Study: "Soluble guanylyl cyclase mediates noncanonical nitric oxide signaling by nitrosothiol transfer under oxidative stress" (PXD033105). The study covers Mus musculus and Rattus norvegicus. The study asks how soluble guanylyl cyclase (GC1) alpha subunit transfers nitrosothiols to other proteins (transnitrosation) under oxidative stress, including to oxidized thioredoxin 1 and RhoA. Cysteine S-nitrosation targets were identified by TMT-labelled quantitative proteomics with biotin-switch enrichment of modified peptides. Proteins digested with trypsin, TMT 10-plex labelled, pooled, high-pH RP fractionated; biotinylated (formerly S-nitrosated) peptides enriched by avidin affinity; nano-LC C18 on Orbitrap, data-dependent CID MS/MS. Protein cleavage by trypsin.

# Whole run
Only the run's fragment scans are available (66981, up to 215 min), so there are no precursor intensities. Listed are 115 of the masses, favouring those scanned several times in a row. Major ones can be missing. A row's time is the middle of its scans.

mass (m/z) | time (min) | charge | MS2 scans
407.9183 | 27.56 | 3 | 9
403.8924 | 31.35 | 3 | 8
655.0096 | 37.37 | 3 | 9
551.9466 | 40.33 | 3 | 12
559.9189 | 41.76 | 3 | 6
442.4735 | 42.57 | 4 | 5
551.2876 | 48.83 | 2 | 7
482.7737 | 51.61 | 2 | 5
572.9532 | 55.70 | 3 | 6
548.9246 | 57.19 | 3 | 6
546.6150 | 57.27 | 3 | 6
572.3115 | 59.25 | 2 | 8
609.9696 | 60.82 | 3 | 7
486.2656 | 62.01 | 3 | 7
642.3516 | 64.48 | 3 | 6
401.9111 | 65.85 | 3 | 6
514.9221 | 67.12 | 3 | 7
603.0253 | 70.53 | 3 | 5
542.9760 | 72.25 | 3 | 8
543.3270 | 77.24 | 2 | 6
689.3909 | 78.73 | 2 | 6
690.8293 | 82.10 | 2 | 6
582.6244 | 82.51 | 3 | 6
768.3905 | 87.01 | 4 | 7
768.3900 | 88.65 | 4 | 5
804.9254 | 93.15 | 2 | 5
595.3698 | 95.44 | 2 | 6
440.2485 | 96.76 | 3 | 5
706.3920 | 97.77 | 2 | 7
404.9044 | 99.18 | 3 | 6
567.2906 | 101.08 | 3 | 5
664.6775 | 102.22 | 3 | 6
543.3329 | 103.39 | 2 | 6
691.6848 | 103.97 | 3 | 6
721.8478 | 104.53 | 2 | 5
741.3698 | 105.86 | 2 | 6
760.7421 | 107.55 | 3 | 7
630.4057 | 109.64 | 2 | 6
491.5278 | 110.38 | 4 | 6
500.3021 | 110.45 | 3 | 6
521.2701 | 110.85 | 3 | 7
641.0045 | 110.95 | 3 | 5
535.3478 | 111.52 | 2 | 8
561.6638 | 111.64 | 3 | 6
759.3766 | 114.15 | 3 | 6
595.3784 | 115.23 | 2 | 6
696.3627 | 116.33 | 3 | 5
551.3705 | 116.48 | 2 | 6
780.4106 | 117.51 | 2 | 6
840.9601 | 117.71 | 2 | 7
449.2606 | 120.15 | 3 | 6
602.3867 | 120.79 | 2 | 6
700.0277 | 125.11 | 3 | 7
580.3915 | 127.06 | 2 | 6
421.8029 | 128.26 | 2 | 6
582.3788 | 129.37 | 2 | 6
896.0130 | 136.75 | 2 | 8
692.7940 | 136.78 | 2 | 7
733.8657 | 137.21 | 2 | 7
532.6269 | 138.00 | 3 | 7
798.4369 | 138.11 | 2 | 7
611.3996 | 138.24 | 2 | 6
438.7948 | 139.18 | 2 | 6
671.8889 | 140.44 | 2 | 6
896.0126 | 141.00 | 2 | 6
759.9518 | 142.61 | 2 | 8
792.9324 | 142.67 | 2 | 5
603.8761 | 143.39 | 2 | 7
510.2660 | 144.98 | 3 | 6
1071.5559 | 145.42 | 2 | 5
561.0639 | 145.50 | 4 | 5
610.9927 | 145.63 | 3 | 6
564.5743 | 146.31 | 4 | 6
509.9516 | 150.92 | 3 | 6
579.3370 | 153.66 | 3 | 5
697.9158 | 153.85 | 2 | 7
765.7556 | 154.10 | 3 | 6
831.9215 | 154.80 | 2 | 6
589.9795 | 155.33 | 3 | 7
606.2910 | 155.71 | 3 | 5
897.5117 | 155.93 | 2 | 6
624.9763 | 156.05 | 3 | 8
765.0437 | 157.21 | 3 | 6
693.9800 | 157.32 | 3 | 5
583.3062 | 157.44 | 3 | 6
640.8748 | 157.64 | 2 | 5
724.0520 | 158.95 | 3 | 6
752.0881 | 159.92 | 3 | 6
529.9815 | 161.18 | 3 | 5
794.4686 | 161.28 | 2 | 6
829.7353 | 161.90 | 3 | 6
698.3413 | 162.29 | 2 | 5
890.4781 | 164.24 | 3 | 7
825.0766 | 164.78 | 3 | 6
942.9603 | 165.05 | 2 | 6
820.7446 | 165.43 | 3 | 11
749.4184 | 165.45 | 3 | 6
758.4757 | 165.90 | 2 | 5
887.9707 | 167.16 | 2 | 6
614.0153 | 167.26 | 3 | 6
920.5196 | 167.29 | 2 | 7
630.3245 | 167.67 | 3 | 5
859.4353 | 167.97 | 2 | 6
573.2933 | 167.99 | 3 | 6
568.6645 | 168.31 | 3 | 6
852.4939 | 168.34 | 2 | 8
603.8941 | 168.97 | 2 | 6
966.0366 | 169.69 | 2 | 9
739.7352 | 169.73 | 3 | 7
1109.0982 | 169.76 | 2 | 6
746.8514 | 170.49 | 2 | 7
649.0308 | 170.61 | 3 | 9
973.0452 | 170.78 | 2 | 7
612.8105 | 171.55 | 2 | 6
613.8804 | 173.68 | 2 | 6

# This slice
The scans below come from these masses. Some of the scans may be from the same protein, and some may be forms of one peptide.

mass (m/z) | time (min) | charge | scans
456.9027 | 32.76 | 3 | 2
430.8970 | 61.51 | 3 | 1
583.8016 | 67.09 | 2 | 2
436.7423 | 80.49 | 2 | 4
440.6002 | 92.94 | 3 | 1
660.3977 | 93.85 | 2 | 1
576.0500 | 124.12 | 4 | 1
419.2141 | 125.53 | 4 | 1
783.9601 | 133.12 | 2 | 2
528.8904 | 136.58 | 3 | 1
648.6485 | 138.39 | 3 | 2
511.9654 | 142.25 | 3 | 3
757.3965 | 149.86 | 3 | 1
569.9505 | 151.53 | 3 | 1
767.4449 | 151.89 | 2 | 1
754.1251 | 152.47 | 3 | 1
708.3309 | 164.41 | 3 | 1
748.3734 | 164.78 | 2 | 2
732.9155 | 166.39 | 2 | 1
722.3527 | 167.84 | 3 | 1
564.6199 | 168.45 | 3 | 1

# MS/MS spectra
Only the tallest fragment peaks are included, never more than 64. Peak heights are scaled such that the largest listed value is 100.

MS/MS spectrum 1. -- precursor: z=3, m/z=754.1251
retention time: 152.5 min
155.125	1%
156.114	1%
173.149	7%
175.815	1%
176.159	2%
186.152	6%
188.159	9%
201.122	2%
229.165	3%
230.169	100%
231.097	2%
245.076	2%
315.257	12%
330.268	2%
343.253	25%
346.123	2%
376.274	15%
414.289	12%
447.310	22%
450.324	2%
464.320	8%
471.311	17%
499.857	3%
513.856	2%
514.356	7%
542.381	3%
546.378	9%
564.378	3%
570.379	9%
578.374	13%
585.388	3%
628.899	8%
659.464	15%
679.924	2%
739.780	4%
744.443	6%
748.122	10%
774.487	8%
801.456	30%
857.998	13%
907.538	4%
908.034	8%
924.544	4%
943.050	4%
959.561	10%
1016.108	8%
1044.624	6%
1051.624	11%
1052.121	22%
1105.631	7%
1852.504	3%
Proposed peptide: [TMT6plex]-LAGVK[TMT6plex]VETTEDLVAK[TMT6plex] (very strong)
Matched peaks:
mz,ion
230.17,tag ion
231.10,internal ET
245.08,internal ED
315.26,a1+
343.25,b1+
346.12,internal TED
376.27,y1+
414.29,b2+
447.31,y2+
464.32,b5++
471.31,b3+
513.86,b6++
514.36,internal GVK[TMT6plex]
542.38,a4+
546.38,y3+
570.38,b4+
578.37,b7++
585.39,internal AGVK[TMT6plex]
628.90,b8++
659.46,y4+
748.12,p-H2O+++
774.49,y5+
801.46,b11++
858.00,b12++
907.54,b13++
908.03,b13++ iso1
943.05,b14++
959.56,y14++
1105.63,y8+

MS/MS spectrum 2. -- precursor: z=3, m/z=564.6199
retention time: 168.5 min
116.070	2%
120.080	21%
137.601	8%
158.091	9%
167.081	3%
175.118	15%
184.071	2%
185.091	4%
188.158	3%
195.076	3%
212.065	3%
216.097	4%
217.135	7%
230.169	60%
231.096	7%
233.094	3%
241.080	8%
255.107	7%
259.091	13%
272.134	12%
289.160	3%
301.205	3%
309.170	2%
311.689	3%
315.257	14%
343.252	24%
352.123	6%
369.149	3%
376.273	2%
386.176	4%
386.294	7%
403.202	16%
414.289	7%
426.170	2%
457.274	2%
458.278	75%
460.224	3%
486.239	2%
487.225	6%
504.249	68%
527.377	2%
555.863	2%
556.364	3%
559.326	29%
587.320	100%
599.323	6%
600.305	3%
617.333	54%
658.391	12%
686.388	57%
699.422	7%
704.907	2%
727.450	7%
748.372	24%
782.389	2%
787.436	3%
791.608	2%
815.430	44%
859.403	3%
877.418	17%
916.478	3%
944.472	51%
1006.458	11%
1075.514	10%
Proposed peptide: [TMT6plex]-IDEVEEMLTNNR (very strong)
Matched peaks:
mz,ion
158.09,y1-NH3+
175.12,y1+
216.10,internal TN
230.17,tag ion
231.10,internal EE-CO
241.08,internal EE-H2O
259.09,internal EE
272.13,y2-NH3+
289.16,y2+
309.17,y5++
315.26,a1+
343.25,b1+
386.18,y3-NH3+
403.20,y3+
458.28,b2+
486.24,y4-H2O+
487.23,y4-NH3+
504.25,y4+
559.33,a3+
587.32,b3+
599.32,y5-H2O+
600.31,y5-NH3+
617.33,y5+
658.39,a4+
686.39,b4+
748.37,y6+
787.44,a5+
815.43,b5+
859.40,y7-H2O+
877.42,y7+
916.48,a6+
944.47,b6+
1006.46,y8+
1075.51,b7+

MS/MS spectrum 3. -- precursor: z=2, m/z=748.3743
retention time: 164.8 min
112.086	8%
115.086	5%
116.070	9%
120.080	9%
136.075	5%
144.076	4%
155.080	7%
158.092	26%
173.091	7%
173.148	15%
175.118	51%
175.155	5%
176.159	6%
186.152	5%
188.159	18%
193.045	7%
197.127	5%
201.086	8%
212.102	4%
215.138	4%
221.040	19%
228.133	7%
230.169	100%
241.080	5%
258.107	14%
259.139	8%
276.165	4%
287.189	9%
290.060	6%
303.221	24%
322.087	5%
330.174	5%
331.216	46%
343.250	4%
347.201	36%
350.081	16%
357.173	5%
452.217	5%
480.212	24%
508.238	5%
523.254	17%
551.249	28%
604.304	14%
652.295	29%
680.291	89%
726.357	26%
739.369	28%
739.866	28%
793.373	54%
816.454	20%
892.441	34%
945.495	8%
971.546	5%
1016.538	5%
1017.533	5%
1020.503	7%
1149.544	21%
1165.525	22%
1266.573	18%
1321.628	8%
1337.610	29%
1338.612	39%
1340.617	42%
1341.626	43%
Proposed peptide: [TMT6plex]-TC[Methylthio]AELVQEATR (very strong)
Matched peaks:
mz,ion
112.09,imm(R-NH3)
155.08,internal AT-H2O
158.09,y1-NH3+
173.09,internal AT
175.12,y1+
193.05,internal C[Methylthio]A-CO
201.09,internal AE
221.04,internal C[Methylthio]A
228.13,internal VQ
230.17,tag ion
258.11,internal QE
259.14,y2-NH3+
276.17,y2+
303.22,a1+
330.17,y3-NH3+
331.22,b1+
347.20,y3+
350.08,internal C[Methylthio]AE
357.17,internal VQE
452.22,a2+
480.21,b2+
523.25,a3+
551.25,b3+
604.30,y5+
652.30,a4+
680.29,b4+
739.37,p-H2O++
739.87,p-NH3++
793.37,b5+
816.45,y7+
892.44,b6+
945.50,y8+
1016.54,y9+
1017.53,y9+ iso1
1020.50,b7+
1149.54,b8+
1165.53,y10+
1321.63,b10+

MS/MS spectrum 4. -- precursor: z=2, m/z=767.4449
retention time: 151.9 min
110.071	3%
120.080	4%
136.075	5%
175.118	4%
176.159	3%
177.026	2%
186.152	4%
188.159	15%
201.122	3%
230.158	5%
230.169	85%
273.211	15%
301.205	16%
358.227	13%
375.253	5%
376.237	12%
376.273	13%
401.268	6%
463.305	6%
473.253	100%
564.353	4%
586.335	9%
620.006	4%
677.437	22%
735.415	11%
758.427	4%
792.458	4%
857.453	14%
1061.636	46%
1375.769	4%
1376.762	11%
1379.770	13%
Proposed peptide: [TMT6plex]-AGDLGVDLTSK[TMT6plex] (very strong)
Matched peaks:
mz,ion
230.17,tag ion
273.21,a1+
301.21,b1+
358.23,b2+
376.27,y1+
463.31,y2+
473.25,b3+
564.35,y3+
586.34,b4+
677.44,y4+
792.46,y5+
857.45,b7+
1061.64,y8+

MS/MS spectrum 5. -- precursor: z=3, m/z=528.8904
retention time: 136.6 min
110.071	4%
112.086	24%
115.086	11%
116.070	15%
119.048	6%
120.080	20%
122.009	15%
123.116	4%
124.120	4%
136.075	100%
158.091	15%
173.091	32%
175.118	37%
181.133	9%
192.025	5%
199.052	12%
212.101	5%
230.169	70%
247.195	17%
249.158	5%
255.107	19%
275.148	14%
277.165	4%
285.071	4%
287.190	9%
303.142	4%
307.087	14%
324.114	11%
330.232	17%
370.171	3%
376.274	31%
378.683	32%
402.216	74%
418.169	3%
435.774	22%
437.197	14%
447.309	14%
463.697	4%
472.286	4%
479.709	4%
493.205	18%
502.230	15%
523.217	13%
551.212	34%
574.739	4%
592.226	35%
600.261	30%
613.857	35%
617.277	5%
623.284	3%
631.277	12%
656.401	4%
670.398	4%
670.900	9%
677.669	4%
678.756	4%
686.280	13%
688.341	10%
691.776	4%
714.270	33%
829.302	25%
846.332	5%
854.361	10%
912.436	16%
Proposed peptide: [TMT6plex]-GDC[Methylthio]YDRYLC[Methylthio]R (very strong)
Matched peaks:
mz,ion
112.09,imm(R-NH3)
136.08,imm(Y)
158.09,y1-NH3+
175.12,y1+
230.17,tag ion
287.19,b1+
307.09,y2-NH3+
324.11,y2+
370.17,y5-NH3++
378.68,y5++
402.22,b2+
437.20,y3+
493.21,b6++
523.22,p-NH3+++
551.21,b3+
574.74,b7++
592.23,y8++
600.26,y4+
631.28,b8++
686.28,a4+
714.27,b4+
829.30,b5+
854.36,y6-NH3+

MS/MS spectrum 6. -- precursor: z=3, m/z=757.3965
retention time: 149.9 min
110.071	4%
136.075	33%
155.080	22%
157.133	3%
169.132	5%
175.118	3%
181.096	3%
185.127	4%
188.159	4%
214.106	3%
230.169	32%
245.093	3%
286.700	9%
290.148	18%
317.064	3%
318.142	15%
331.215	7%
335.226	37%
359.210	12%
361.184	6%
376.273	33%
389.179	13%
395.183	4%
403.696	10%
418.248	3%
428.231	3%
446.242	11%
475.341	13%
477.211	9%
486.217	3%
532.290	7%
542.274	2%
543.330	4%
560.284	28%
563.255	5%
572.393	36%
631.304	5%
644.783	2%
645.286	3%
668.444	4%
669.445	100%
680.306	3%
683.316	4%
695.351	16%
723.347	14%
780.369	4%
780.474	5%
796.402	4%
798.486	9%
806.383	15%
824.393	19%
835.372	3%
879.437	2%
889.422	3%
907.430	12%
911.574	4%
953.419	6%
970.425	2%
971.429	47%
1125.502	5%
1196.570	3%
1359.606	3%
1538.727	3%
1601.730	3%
Proposed peptide: [TMT6plex]-ESNYTM[Oxidation]PGYALEPPVK[TMT6plex] (very strong)
Matched peaks:
mz,ion
136.08,imm(Y)
155.08,internal PG
157.13,internal AL-CO
185.13,internal AL
230.17,tag ion
245.09,internal M[Oxidation]P
286.70,y3++
318.14,internal PGY
331.22,a1+
335.23,y4++
359.21,b1+
376.27,y1+
389.18,internal PGYA
418.25,a2+
428.23,b2-H2O+
446.24,b2+
475.34,y2+
532.29,a3+
542.27,b3-H2O+
560.28,b3+
572.39,y3+
631.30,internal PGYALE
669.45,y4+
695.35,a4+
723.35,b4+
780.47,y5-H2O+
796.40,a5+
798.49,y5+
806.38,b5-H2O+
824.39,b5+
907.43,b6-CH4SO+
911.57,y6+
953.42,b6-H2O+
971.43,b6+
1125.50,b8+
1359.61,b10+
1601.73,b12+

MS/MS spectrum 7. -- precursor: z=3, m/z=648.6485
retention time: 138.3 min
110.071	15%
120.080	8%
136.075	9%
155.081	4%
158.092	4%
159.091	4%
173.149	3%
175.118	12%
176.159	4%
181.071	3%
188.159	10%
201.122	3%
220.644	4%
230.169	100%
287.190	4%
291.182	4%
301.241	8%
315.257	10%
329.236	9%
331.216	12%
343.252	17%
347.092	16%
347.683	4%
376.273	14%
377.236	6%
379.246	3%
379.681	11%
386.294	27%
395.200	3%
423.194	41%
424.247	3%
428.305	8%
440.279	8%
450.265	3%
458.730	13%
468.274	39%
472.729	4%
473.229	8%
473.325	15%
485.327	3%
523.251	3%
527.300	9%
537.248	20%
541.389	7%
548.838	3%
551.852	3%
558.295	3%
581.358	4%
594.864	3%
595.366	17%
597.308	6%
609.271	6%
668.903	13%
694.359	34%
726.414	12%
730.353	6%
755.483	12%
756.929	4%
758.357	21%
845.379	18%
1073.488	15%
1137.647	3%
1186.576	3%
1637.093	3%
Proposed peptide: [TMT6plex]-THLC[Methylthio]DVEIPGQGPM[Oxidation]R (very strong)
Matched peaks:
mz,ion
110.07,imm(H)
158.09,y1-NH3+
175.12,y1+
230.17,tag ion
291.18,b3++
331.22,b1+
347.68,y7-CH4SO++
379.68,y7++
423.19,b5++
440.28,a2+
450.27,b2-H2O+
468.27,b2+
472.73,b6++
537.25,b7++
581.36,b3+
597.31,y6-CH4SO+
694.36,y7-CH4SO+
730.35,b4+
758.36,y7+
845.38,b5+
1073.49,b7+
1186.58,b8+

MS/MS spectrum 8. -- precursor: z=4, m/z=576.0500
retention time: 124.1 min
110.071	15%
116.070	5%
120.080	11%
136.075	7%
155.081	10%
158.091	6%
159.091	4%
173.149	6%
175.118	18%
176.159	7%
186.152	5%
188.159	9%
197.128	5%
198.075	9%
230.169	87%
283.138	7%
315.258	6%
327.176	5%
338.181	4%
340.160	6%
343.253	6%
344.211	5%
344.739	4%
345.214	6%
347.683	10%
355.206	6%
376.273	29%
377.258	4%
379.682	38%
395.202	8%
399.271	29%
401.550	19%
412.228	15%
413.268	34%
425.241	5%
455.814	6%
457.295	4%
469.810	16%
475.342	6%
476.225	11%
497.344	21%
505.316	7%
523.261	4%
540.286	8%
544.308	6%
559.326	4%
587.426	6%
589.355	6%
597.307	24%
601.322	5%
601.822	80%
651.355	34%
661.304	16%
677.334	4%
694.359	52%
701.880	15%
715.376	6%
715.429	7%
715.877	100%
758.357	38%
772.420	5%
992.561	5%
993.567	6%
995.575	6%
Compared with scan 7, the neutral mass is about 357.25 Da heavier. Shared peaks include scan 7's y1+, y7+ and y7++. Moved by the same mass, divided by the ion's charge: that scan's b3++ to 469.81 (b4++ here), b5++ to 601.82 (b6++ here), b6++ to 651.36 (b7++ here), b7++ to 715.88 (b8++ here).
Proposed peptide: [TMT6plex]-K[TMT6plex]THLC[Methylthio]DVEIPGQGPM[Oxidation]R (very strong)
Matched peaks:
mz,ion
110.07,imm(H)
155.08,internal PG
158.09,y1-NH3+
175.12,y1+
230.17,tag ion
283.14,internal PGQ
340.16,internal PGQG
344.74,b2++
347.68,y7-CH4SO++
355.21,y3-CH4SO+
379.68,y7++
401.55,b6+++
412.23,y4-CH4SO+
413.27,b3++
469.81,b4++
476.23,y4+
540.29,y5-CH4SO+
544.31,b5++
587.43,b1+
597.31,y6-CH4SO+
601.82,b6++
651.36,b7++
661.30,y6+
694.36,y7-CH4SO+
715.88,b8++
758.36,y7+
772.42,b9++

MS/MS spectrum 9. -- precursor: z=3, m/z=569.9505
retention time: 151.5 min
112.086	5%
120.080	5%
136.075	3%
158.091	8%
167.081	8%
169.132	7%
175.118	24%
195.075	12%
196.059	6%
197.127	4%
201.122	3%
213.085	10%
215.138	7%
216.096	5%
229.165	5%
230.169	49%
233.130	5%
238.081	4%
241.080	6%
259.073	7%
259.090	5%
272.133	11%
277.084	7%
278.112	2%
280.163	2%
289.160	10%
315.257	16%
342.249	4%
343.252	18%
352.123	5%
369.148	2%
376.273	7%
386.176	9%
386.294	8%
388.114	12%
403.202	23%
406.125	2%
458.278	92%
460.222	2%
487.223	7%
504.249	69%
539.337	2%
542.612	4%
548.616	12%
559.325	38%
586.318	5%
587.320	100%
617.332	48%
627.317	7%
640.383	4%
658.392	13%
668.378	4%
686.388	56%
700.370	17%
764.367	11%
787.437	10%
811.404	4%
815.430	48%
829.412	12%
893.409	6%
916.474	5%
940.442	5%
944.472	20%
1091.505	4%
Relative to scan 2, the neutral mass is about 15.99 Da heavier. Shared peaks include scan 2's b4+, b5+, b6+, y1+, y2+, y3+, y4+ and y5+. Moved by the same mass: scan 2's b7+ to 1091.51, y6+ to 764.37, y7+ to 893.41.
Proposed peptide: [TMT6plex]-IDEVEEM[Oxidation]LTNNR (very strong)
Matched peaks:
mz,ion
112.09,imm(R-NH3)
158.09,y1-NH3+
175.12,y1+
197.13,internal LT-H2O
215.14,internal LT
216.10,internal TN
230.17,tag ion
241.08,internal EE-H2O
259.07,internal EM[Oxidation]-H2O
259.09,internal EE
272.13,y2-NH3+
277.08,internal EM[Oxidation]
289.16,y2+
315.26,a1+
343.25,b1+
386.18,y3-NH3+
388.11,internal EEM[Oxidation]-H2O
403.20,y3+
406.13,internal EEM[Oxidation]
458.28,b2+
487.22,y4-NH3+
504.25,y4+
548.62,p-CH4SO+++
559.33,a3+
587.32,b3+
617.33,y5+
658.39,a4+
668.38,b4-H2O+
686.39,b4+
700.37,y6-CH4SO+
764.37,y6+
787.44,a5+
815.43,b5+
829.41,y7-CH4SO+
893.41,y7+
916.47,a6+
944.47,b6+
1091.51,b7+

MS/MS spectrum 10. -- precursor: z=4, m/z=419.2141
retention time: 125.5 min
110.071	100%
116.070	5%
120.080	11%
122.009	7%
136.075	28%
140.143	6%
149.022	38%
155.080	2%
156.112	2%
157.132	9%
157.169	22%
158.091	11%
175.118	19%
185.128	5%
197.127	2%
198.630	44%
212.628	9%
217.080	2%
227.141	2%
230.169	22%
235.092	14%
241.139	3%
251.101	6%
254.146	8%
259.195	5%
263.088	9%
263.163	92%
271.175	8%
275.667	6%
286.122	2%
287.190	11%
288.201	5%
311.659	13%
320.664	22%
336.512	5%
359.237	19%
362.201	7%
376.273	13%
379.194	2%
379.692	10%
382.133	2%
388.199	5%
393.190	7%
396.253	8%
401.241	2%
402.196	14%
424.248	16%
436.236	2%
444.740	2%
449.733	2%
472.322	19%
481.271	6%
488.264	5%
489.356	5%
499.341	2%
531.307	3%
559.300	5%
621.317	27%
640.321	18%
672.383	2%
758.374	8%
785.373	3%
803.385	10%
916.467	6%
Proposed peptide: [TMT6plex]-GHTDYIHC[Methylthio]LALR (very strong)
Matched peaks:
mz,ion
110.07,imm(H)
136.08,imm(Y)
157.13,internal LA-CO
158.09,y1-NH3+
175.12,y1+
185.13,internal LA
212.63,b2++
217.08,internal TD
230.17,tag ion
235.09,internal C[Methylthio]L-CO
254.15,b3-H2O++
259.20,a1+
263.09,internal C[Methylthio]L
271.18,y2-NH3+
287.19,b1+
288.20,y2+
311.66,b4-H2O++
320.66,b4++
359.24,y3+
379.69,y6++
393.19,b5-H2O++
396.25,a2+
402.20,b5++
424.25,b2+
436.24,y7++
449.73,b6-H2O++
472.32,y4+
621.32,y5+
640.32,b4+
758.37,y6+
785.37,b5-H2O+
803.39,b5+
916.47,b6+

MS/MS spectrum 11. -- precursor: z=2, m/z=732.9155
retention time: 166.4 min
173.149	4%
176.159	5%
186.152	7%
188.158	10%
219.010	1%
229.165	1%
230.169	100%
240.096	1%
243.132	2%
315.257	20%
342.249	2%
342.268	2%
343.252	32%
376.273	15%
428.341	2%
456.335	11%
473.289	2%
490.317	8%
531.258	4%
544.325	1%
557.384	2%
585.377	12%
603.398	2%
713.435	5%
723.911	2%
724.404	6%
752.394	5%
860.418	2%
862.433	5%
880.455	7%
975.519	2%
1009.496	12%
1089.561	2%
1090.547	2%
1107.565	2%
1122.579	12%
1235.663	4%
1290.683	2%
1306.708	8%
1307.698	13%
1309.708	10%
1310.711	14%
Proposed peptide: [TMT6plex]-IIEQC[Methylthio]LNK[TMT6plex] (very strong)
Matched peaks:
mz,ion
230.17,tag ion
243.13,internal IE
315.26,a1+
343.25,b1+
376.27,y1+
428.34,a2+
456.34,b2+
473.29,y2-NH3+
490.32,y2+
557.38,a3+
585.38,b3+
603.40,y3+
713.44,b4+
723.91,p-H2O++
724.40,p-NH3++
752.39,y4+
862.43,b5+
880.46,y5+
975.52,b6+
1009.50,y6+
1089.56,b7+
1122.58,y7+

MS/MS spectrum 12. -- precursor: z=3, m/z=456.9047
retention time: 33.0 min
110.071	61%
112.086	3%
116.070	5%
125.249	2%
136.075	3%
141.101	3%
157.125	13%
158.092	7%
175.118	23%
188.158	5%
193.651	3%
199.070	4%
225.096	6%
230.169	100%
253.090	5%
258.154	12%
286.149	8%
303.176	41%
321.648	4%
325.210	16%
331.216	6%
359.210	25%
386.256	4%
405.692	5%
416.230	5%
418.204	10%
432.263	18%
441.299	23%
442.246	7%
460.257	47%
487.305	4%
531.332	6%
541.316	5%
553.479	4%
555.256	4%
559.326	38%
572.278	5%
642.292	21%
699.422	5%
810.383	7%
Proposed peptide: [TMT6plex]-ETVPASHDQR (very strong)
Matched peaks:
mz,ion
110.07,imm(H)
112.09,imm(R-NH3)
158.09,y1-NH3+
175.12,y1+
225.10,internal SH
230.17,tag ion
253.09,internal HD
286.15,y2-NH3+
303.18,y2+
321.65,y5++
331.22,a1+
359.21,b1+
405.69,y7++
418.20,y3+
432.26,a2+
442.25,b2-H2O+
460.26,b2+
531.33,a3+
541.32,b3-H2O+
555.26,y4+
559.33,b3+
642.29,y5+
810.38,y7+

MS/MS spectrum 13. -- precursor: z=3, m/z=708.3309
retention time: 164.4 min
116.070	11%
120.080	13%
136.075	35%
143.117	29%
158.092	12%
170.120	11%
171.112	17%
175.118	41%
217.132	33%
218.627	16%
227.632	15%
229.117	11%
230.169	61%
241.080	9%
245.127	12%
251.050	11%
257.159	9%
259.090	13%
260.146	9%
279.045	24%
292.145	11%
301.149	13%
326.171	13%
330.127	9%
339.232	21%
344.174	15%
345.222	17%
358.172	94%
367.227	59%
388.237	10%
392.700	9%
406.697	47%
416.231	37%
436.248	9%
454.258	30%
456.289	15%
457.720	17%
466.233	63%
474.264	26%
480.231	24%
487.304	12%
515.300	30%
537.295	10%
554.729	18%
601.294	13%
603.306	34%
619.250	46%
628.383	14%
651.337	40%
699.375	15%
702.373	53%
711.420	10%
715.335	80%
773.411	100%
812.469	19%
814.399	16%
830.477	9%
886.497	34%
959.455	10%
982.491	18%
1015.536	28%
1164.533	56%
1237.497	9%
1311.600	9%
Proposed peptide: [TMT6plex]-HSM[Oxidation]NPFC[Methylthio]EIAVEEAVR (very strong)
Matched peaks:
mz,ion
120.08,imm(F)
143.12,internal AV-CO
158.09,y1-NH3+
171.11,internal AV
175.12,y1+
217.13,internal PF-CO
218.63,b2-H2O++
227.63,b2++
229.12,internal VE
230.17,tag ion
241.08,internal EE-H2O
245.13,internal PF
251.05,internal C[Methylthio]E-CO
257.16,y2-NH3+
259.09,internal EE
279.05,internal C[Methylthio]E
292.15,b3-H2O++
301.15,b3++
330.13,internal EEA
339.23,a1+
345.22,y3+
358.17,b4++
367.23,b1+
406.70,b5++
436.25,b2-H2O+
454.26,b2+
474.26,y4+
480.23,b6++
537.30,b3-CH4SO+
554.73,b7++
601.29,b3+
603.31,y5+
619.25,b8++
651.34,b4-CH4SO+
702.37,y6+
715.34,b4+
773.41,y7+
886.50,y8+
959.46,b6+
1015.54,y9+
1164.53,y10+
1237.50,b8+
1311.60,y11+

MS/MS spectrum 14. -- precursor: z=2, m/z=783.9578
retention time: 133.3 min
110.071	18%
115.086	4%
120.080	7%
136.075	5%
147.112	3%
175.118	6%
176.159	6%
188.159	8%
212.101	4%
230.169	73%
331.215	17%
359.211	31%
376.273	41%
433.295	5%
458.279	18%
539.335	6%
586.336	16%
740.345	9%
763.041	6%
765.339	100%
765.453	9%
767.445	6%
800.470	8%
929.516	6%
Proposed peptide: [TMT6plex]-EVQTIEVYK[TMT6plex] (very strong)
Matched peaks:
mz,ion
136.08,imm(Y)
230.17,tag ion
331.22,a1+
359.21,b1+
376.27,y1+
458.28,b2+
539.34,y2+
586.34,b3+
767.45,y4+
800.47,b5+
929.52,b6+

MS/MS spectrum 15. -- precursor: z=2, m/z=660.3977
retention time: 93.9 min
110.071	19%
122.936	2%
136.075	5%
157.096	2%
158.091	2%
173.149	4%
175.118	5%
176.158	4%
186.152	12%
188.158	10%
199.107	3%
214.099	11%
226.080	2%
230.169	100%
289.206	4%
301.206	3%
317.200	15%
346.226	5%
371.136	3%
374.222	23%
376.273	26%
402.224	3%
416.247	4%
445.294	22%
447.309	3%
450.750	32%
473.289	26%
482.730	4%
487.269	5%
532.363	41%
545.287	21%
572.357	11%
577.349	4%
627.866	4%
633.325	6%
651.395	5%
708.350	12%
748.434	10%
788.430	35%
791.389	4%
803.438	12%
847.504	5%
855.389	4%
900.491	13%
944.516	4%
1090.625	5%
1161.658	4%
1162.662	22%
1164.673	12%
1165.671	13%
Proposed peptide: [TMT6plex]-SGVVTDGVK[TMT6plex] (very strong)
Matched peaks:
mz,ion
230.17,tag ion
289.21,a1+
317.20,b1+
346.23,a2+
374.22,b2+
376.27,y1+
445.29,a3+
473.29,b3+
532.36,y3+
572.36,b4+
651.40,p-H2O++
748.43,y5+
788.43,b6+
847.50,y6+
944.52,b8+

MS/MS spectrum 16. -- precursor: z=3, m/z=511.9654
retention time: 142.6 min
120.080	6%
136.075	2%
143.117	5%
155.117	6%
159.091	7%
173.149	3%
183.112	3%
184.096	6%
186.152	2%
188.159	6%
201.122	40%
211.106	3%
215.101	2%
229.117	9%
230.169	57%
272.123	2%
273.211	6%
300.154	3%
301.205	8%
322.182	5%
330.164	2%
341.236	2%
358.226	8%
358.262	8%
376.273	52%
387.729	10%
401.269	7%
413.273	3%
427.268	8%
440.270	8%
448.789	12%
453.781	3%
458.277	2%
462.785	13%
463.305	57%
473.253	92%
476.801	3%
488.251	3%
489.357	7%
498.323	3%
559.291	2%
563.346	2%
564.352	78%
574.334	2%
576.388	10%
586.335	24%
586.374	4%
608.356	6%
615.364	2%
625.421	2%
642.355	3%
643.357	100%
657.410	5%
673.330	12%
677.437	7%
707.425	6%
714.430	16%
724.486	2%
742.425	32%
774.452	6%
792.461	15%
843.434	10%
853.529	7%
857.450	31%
Same neutral mass as scan 4, at another charge, but 9 min earlier. The peaks in common include that scan's b3+, b4+, b7+, y1+, y2+, y3+, y4+ and y5+.
Proposed peptide: [TMT6plex]-AGDLGVDLTSK[TMT6plex] (very strong)
Matched peaks:
mz,ion
201.12,internal DL-CO
215.10,internal VD
229.12,internal DL
230.17,tag ion
272.12,internal GVD
273.21,a1+
301.21,b1+
330.16,internal DLT
358.23,b2+
358.26,y1-H2O+
376.27,y1+
387.73,y5-H2O++
463.31,y2+
473.25,b3+
564.35,y3+
586.34,b4+
615.36,a5+
643.36,b5+
677.44,y4+
714.43,a6+
742.43,b6+
774.45,y5-H2O+
792.46,y5+
857.45,b7+

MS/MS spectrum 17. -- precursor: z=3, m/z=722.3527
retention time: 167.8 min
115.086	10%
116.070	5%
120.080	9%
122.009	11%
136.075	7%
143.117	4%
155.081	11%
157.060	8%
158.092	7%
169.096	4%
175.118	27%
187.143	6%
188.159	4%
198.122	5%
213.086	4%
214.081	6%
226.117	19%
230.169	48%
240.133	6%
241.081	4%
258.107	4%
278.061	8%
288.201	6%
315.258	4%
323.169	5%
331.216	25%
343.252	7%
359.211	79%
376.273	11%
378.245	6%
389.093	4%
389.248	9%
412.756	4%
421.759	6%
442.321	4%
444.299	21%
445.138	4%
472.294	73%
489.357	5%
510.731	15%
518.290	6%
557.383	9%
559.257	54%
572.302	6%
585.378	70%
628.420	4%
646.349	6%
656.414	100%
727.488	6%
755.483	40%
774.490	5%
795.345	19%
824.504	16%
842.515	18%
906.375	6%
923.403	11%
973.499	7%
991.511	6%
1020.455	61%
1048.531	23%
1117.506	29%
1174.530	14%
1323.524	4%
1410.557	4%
Proposed peptide: [TMT6plex]-EIIAVSC[Methylthio]GPPQC[Methylthio]QETIR (very strong)
Matched peaks:
mz,ion
155.08,internal GP
158.09,y1-NH3+
175.12,y1+
198.12,internal PQ-CO
226.12,internal PQ
230.17,tag ion
258.11,internal QE
278.06,internal QC[Methylthio]
288.20,y2+
323.17,internal PPQ
331.22,a1+
359.21,b1+
389.25,y3+
444.30,a2+
472.29,b2+
510.73,y8++
518.29,y4+
557.38,a3+
559.26,y9++
585.38,b3+
628.42,a4+
646.35,y5+
656.41,b4+
727.49,a5+
755.48,b5+
795.35,y6+
824.50,b6-H2O+
842.52,b6+
906.38,y7-NH3+
923.40,y7+
973.50,b7-H2O+
991.51,b7+
1020.46,y8+
1048.53,b8+
1117.51,y9+
1174.53,y10+
1323.52,y11+
1410.56,y12+

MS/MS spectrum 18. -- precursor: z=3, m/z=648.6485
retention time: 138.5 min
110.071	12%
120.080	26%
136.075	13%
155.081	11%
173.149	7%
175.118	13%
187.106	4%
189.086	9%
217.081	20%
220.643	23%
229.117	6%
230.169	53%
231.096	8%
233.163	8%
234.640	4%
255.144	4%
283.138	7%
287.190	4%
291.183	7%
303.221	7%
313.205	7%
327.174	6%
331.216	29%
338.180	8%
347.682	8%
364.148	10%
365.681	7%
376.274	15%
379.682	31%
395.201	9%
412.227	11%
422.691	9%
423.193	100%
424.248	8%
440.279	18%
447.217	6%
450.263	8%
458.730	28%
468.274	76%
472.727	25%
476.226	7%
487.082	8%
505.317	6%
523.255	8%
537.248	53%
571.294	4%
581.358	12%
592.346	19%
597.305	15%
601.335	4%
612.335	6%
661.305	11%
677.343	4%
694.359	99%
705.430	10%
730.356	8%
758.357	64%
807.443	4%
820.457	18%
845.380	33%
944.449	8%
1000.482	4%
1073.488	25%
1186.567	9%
Same precursor as scan 7 and at about the same time. Shared peaks include that scan's b5++, b6++, b7+, b7++, b8+, y1+, y7+ and y7++.
Proposed peptide: [TMT6plex]-THLC[Methylthio]DVEIPGQGPM[Oxidation]R (very strong)
Matched peaks:
mz,ion
110.07,imm(H)
155.08,internal PG
175.12,y1+
229.12,internal VE
230.17,tag ion
234.64,b2++
283.14,internal PGQ
291.18,b3++
303.22,a1+
331.22,b1+
347.68,y7-CH4SO++
365.68,b4++
379.68,y7++
412.23,y4-CH4SO+
423.19,b5++
440.28,a2+
450.26,b2-H2O+
468.27,b2+
472.73,b6++
476.23,y4+
537.25,b7++
581.36,b3+
597.31,y6-CH4SO+
661.31,y6+
694.36,y7-CH4SO+
730.36,b4+
758.36,y7+
807.44,y8-CH4SO+
845.38,b5+
944.45,b6+
1000.48,y9+
1073.49,b7+
1186.57,b8+

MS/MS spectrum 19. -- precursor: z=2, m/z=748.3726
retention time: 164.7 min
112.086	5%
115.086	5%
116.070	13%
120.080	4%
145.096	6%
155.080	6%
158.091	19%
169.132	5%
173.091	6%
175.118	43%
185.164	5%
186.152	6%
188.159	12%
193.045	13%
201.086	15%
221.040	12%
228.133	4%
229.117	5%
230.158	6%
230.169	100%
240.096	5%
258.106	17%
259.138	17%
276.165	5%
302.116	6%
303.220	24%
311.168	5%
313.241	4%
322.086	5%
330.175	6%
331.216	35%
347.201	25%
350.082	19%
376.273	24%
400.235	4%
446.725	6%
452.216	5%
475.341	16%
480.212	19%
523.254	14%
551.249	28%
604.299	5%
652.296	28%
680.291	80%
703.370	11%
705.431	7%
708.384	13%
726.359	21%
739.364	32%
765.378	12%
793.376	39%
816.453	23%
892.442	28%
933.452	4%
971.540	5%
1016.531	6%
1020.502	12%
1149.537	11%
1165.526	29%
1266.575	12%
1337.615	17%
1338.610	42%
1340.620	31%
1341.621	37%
The same precursor as scan 3 and at about the same time. Recurring here: scan 3's b8+, y1+, y2+, y3+, y5+, y7+, y9+ and y10+.
Proposed peptide: [TMT6plex]-TC[Methylthio]AELVQEATR (very strong)
Matched peaks:
mz,ion
112.09,imm(R-NH3)
145.10,internal AT-CO
155.08,internal AT-H2O
158.09,y1-NH3+
173.09,internal AT
175.12,y1+
193.05,internal C[Methylthio]A-CO
201.09,internal AE
221.04,internal C[Methylthio]A
228.13,internal VQ
230.17,tag ion
240.10,internal QE-H2O
258.11,internal QE
259.14,y2-NH3+
276.17,y2+
303.22,a1+
330.18,y3-NH3+
331.22,b1+
347.20,y3+
350.08,internal C[Methylthio]AE
452.22,a2+
480.21,b2+
523.25,a3+
551.25,b3+
604.30,y5+
652.30,a4+
680.29,b4+
703.37,y6+
739.36,p-H2O++
765.38,a5+
793.38,b5+
816.45,y7+
892.44,b6+
1016.53,y9+
1020.50,b7+
1149.54,b8+
1165.53,y10+

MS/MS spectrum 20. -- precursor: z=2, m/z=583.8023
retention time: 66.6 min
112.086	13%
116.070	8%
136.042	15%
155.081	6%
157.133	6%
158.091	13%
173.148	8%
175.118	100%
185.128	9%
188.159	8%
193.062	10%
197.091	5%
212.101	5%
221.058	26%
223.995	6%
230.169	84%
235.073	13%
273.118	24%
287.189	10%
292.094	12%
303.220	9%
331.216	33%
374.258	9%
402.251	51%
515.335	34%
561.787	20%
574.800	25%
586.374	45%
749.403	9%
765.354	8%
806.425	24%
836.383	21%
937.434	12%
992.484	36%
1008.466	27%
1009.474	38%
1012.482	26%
Proposed peptide: [TMT6plex]-TALAM[Dioxidation]GADR (strong)
Matched peaks:
mz,ion
112.09,imm(R-NH3)
157.13,internal AL-CO
158.09,y1-NH3+
175.12,y1+
185.13,internal AL
193.06,internal M[Dioxidation]G-CO
221.06,internal M[Dioxidation]G
230.17,tag ion
235.07,internal AM[Dioxidation]
273.12,y2-NH3+
292.09,internal AM[Dioxidation]G
303.22,a1+
331.22,b1+
374.26,a2+
402.25,b2+
515.34,b3+
574.80,p-H2O++
586.37,b4+
749.40,b5+
765.35,y7+
806.43,b6+
836.38,y8+
992.48,b8+

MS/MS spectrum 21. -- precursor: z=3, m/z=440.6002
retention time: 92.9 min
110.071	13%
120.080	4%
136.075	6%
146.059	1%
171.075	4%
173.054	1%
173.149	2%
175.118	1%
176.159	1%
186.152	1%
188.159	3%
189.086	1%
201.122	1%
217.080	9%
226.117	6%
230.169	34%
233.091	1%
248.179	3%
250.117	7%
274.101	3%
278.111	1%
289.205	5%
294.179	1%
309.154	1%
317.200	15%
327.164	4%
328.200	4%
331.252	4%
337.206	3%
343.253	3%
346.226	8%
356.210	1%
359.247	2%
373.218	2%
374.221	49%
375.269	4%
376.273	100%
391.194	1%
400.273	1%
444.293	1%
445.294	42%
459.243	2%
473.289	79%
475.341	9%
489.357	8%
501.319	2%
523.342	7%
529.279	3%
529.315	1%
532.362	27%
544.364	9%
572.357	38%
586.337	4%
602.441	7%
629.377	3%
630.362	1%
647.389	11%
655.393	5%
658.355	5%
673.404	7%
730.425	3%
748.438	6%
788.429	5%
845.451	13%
The same neutral mass as scan 15, in a different charge state. The peaks in common include scan 15's b1+, b2+, b3+, b4+, b6+, y1+, y3+ and y5+.
Proposed peptide: [TMT6plex]-SGVVTDGVK[TMT6plex] (very strong)
Matched peaks:
mz,ion
173.05,internal DG
189.09,internal TD-CO
201.12,internal VT
217.08,internal TD
230.17,tag ion
274.10,internal TDG
289.21,a1+
317.20,b1+
346.23,a2+
356.21,b2-H2O+
359.25,y1-NH3+
374.22,b2+
376.27,y1+
445.29,a3+
473.29,b3+
475.34,y2+
532.36,y3+
544.36,a4+
572.36,b4+
629.38,y4-H2O+
630.36,y4-NH3+
647.39,y4+
655.39,b5-H2O+
673.40,b5+
730.43,y5-H2O+
748.44,y5+
788.43,b6+
845.45,b7+

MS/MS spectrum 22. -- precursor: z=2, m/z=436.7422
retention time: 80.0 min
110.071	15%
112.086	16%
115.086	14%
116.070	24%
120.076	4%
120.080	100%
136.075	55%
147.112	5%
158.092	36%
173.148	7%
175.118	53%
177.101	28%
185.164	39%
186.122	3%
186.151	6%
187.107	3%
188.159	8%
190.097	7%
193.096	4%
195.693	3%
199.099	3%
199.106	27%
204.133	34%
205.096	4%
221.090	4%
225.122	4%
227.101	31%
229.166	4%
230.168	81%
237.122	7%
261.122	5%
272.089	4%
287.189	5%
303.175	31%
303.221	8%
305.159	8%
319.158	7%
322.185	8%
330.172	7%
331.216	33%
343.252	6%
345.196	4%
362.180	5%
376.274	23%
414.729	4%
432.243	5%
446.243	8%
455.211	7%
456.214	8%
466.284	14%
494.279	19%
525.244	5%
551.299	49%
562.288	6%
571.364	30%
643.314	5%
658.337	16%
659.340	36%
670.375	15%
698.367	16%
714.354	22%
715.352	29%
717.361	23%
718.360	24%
Proposed peptide: no reliable match

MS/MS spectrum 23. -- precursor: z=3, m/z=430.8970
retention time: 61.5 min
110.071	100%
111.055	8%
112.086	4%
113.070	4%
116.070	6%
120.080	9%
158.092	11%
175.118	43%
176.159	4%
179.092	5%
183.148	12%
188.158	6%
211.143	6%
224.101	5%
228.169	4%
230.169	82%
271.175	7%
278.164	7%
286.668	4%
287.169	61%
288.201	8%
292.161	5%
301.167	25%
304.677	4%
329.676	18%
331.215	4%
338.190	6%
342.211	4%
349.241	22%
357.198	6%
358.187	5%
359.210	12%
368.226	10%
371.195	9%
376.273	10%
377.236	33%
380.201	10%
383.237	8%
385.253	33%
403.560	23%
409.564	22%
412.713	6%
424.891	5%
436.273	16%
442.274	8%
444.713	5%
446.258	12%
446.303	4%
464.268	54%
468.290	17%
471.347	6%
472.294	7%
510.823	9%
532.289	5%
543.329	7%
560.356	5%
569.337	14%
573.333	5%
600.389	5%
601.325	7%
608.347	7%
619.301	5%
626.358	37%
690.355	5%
Proposed peptide: [TMT6plex]-FSHGTM[Oxidation]PLR (very strong)
Matched peaks:
mz,ion
110.07,imm(H)
112.09,imm(R-NH3)
120.08,imm(F)
158.09,y1-NH3+
175.12,y1+
183.15,internal PL-CO
211.14,internal PL
230.17,tag ion
271.18,y2-NH3+
288.20,y2+
292.16,b3-H2O++
301.17,b3++
329.68,b4++
349.24,a1+
368.23,y3-NH3+
371.20,b5-H2O++
377.24,b1+
380.20,b5++
385.25,y3+
409.56,p-CH4SO+++
424.89,p-H2O+++
436.27,a2+
444.71,b6-H2O++
446.26,b2-H2O+
464.27,b2+
468.29,y4-CH4SO+
532.29,y4+
569.34,y5-CH4SO+
573.33,a3+
601.33,b3+
626.36,y6-CH4SO+
690.36,y6+

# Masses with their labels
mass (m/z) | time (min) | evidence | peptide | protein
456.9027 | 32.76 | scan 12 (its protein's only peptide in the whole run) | [TMT6plex]-ETVPASHDQR | Ggt5 (rests on one peptide)
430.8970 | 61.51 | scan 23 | [TMT6plex]-FSHGTM[Oxidation]PLR | Tecr
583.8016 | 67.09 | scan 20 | [TMT6plex]-TALAM[Dioxidation]GADR | Etfb
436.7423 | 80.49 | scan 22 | unknown | -
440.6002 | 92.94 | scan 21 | [TMT6plex]-SGVVTDGVK[TMT6plex] | Etfb
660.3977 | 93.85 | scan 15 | [TMT6plex]-SGVVTDGVK[TMT6plex] | Etfb
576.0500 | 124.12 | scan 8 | [TMT6plex]-K[TMT6plex]THLC[Methylthio]DVEIPGQGPM[Oxidation]R | Nit1
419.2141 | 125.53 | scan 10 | [TMT6plex]-GHTDYIHC[Methylthio]LALR | Thoc6
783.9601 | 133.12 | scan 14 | [TMT6plex]-EVQTIEVYK[TMT6plex] | Thoc6
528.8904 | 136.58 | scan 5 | [TMT6plex]-GDC[Methylthio]YDRYLC[Methylthio]R | Ndufs2
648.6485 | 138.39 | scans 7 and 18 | [TMT6plex]-THLC[Methylthio]DVEIPGQGPM[Oxidation]R | Nit1
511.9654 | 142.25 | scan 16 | [TMT6plex]-AGDLGVDLTSK[TMT6plex] | Etfb
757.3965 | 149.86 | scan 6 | [TMT6plex]-ESNYTM[Oxidation]PGYALEPPVK[TMT6plex] | Nit1
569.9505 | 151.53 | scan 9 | [TMT6plex]-IDEVEEM[Oxidation]LTNNR | Ndufs2
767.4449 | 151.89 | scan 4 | [TMT6plex]-AGDLGVDLTSK[TMT6plex] | Etfb
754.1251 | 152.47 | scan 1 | [TMT6plex]-LAGVK[TMT6plex]VETTEDLVAK[TMT6plex] | Etfb
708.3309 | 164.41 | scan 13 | [TMT6plex]-HSM[Oxidation]NPFC[Methylthio]EIAVEEAVR | Etfb
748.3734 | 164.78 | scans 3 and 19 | [TMT6plex]-TC[Methylthio]AELVQEATR | Nit1
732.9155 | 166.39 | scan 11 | [TMT6plex]-IIEQC[Methylthio]LNK[TMT6plex] | Ndufs2
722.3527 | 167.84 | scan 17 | [TMT6plex]-EIIAVSC[Methylthio]GPPQC[Methylthio]QETIR | Etfb
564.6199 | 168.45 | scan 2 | [TMT6plex]-IDEVEEMLTNNR | Ndufs2

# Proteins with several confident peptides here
- Scans 1, 4, 13, 15, 16, 17, 20 and 21: 6 peptides of Electron transfer flavoprotein subunit beta (Etfb, Q68FU3, Rattus norvegicus). These scans cover residues 27-51, 60-85, 211-221 and 234-248 of its 255 residues.
- Scans 2, 5, 9 and 11: 3 peptides of NADH dehydrogenase [ubiquinone] iron-sulfur protein 2, mitochondrial (Ndufs2, Q641Y2, Rattus norvegicus). These scans cover residues 255-266, 324-333 and 343-350 of its 463 residues.
- Scans 3, 6, 7, 8, 18 and 19: 4 peptides of Deaminated glutathione amidase (Nit1, Q7TQ94, Rattus norvegicus). These scans cover residues 67-77 and 162-193 of its 327 residues.
- Scans 10 and 14: 2 peptides of THO complex subunit 6 homolog (Thoc6, Q6AY87, Rattus norvegicus). These scans cover residues 166-177 and 202-210 of its 341 residues.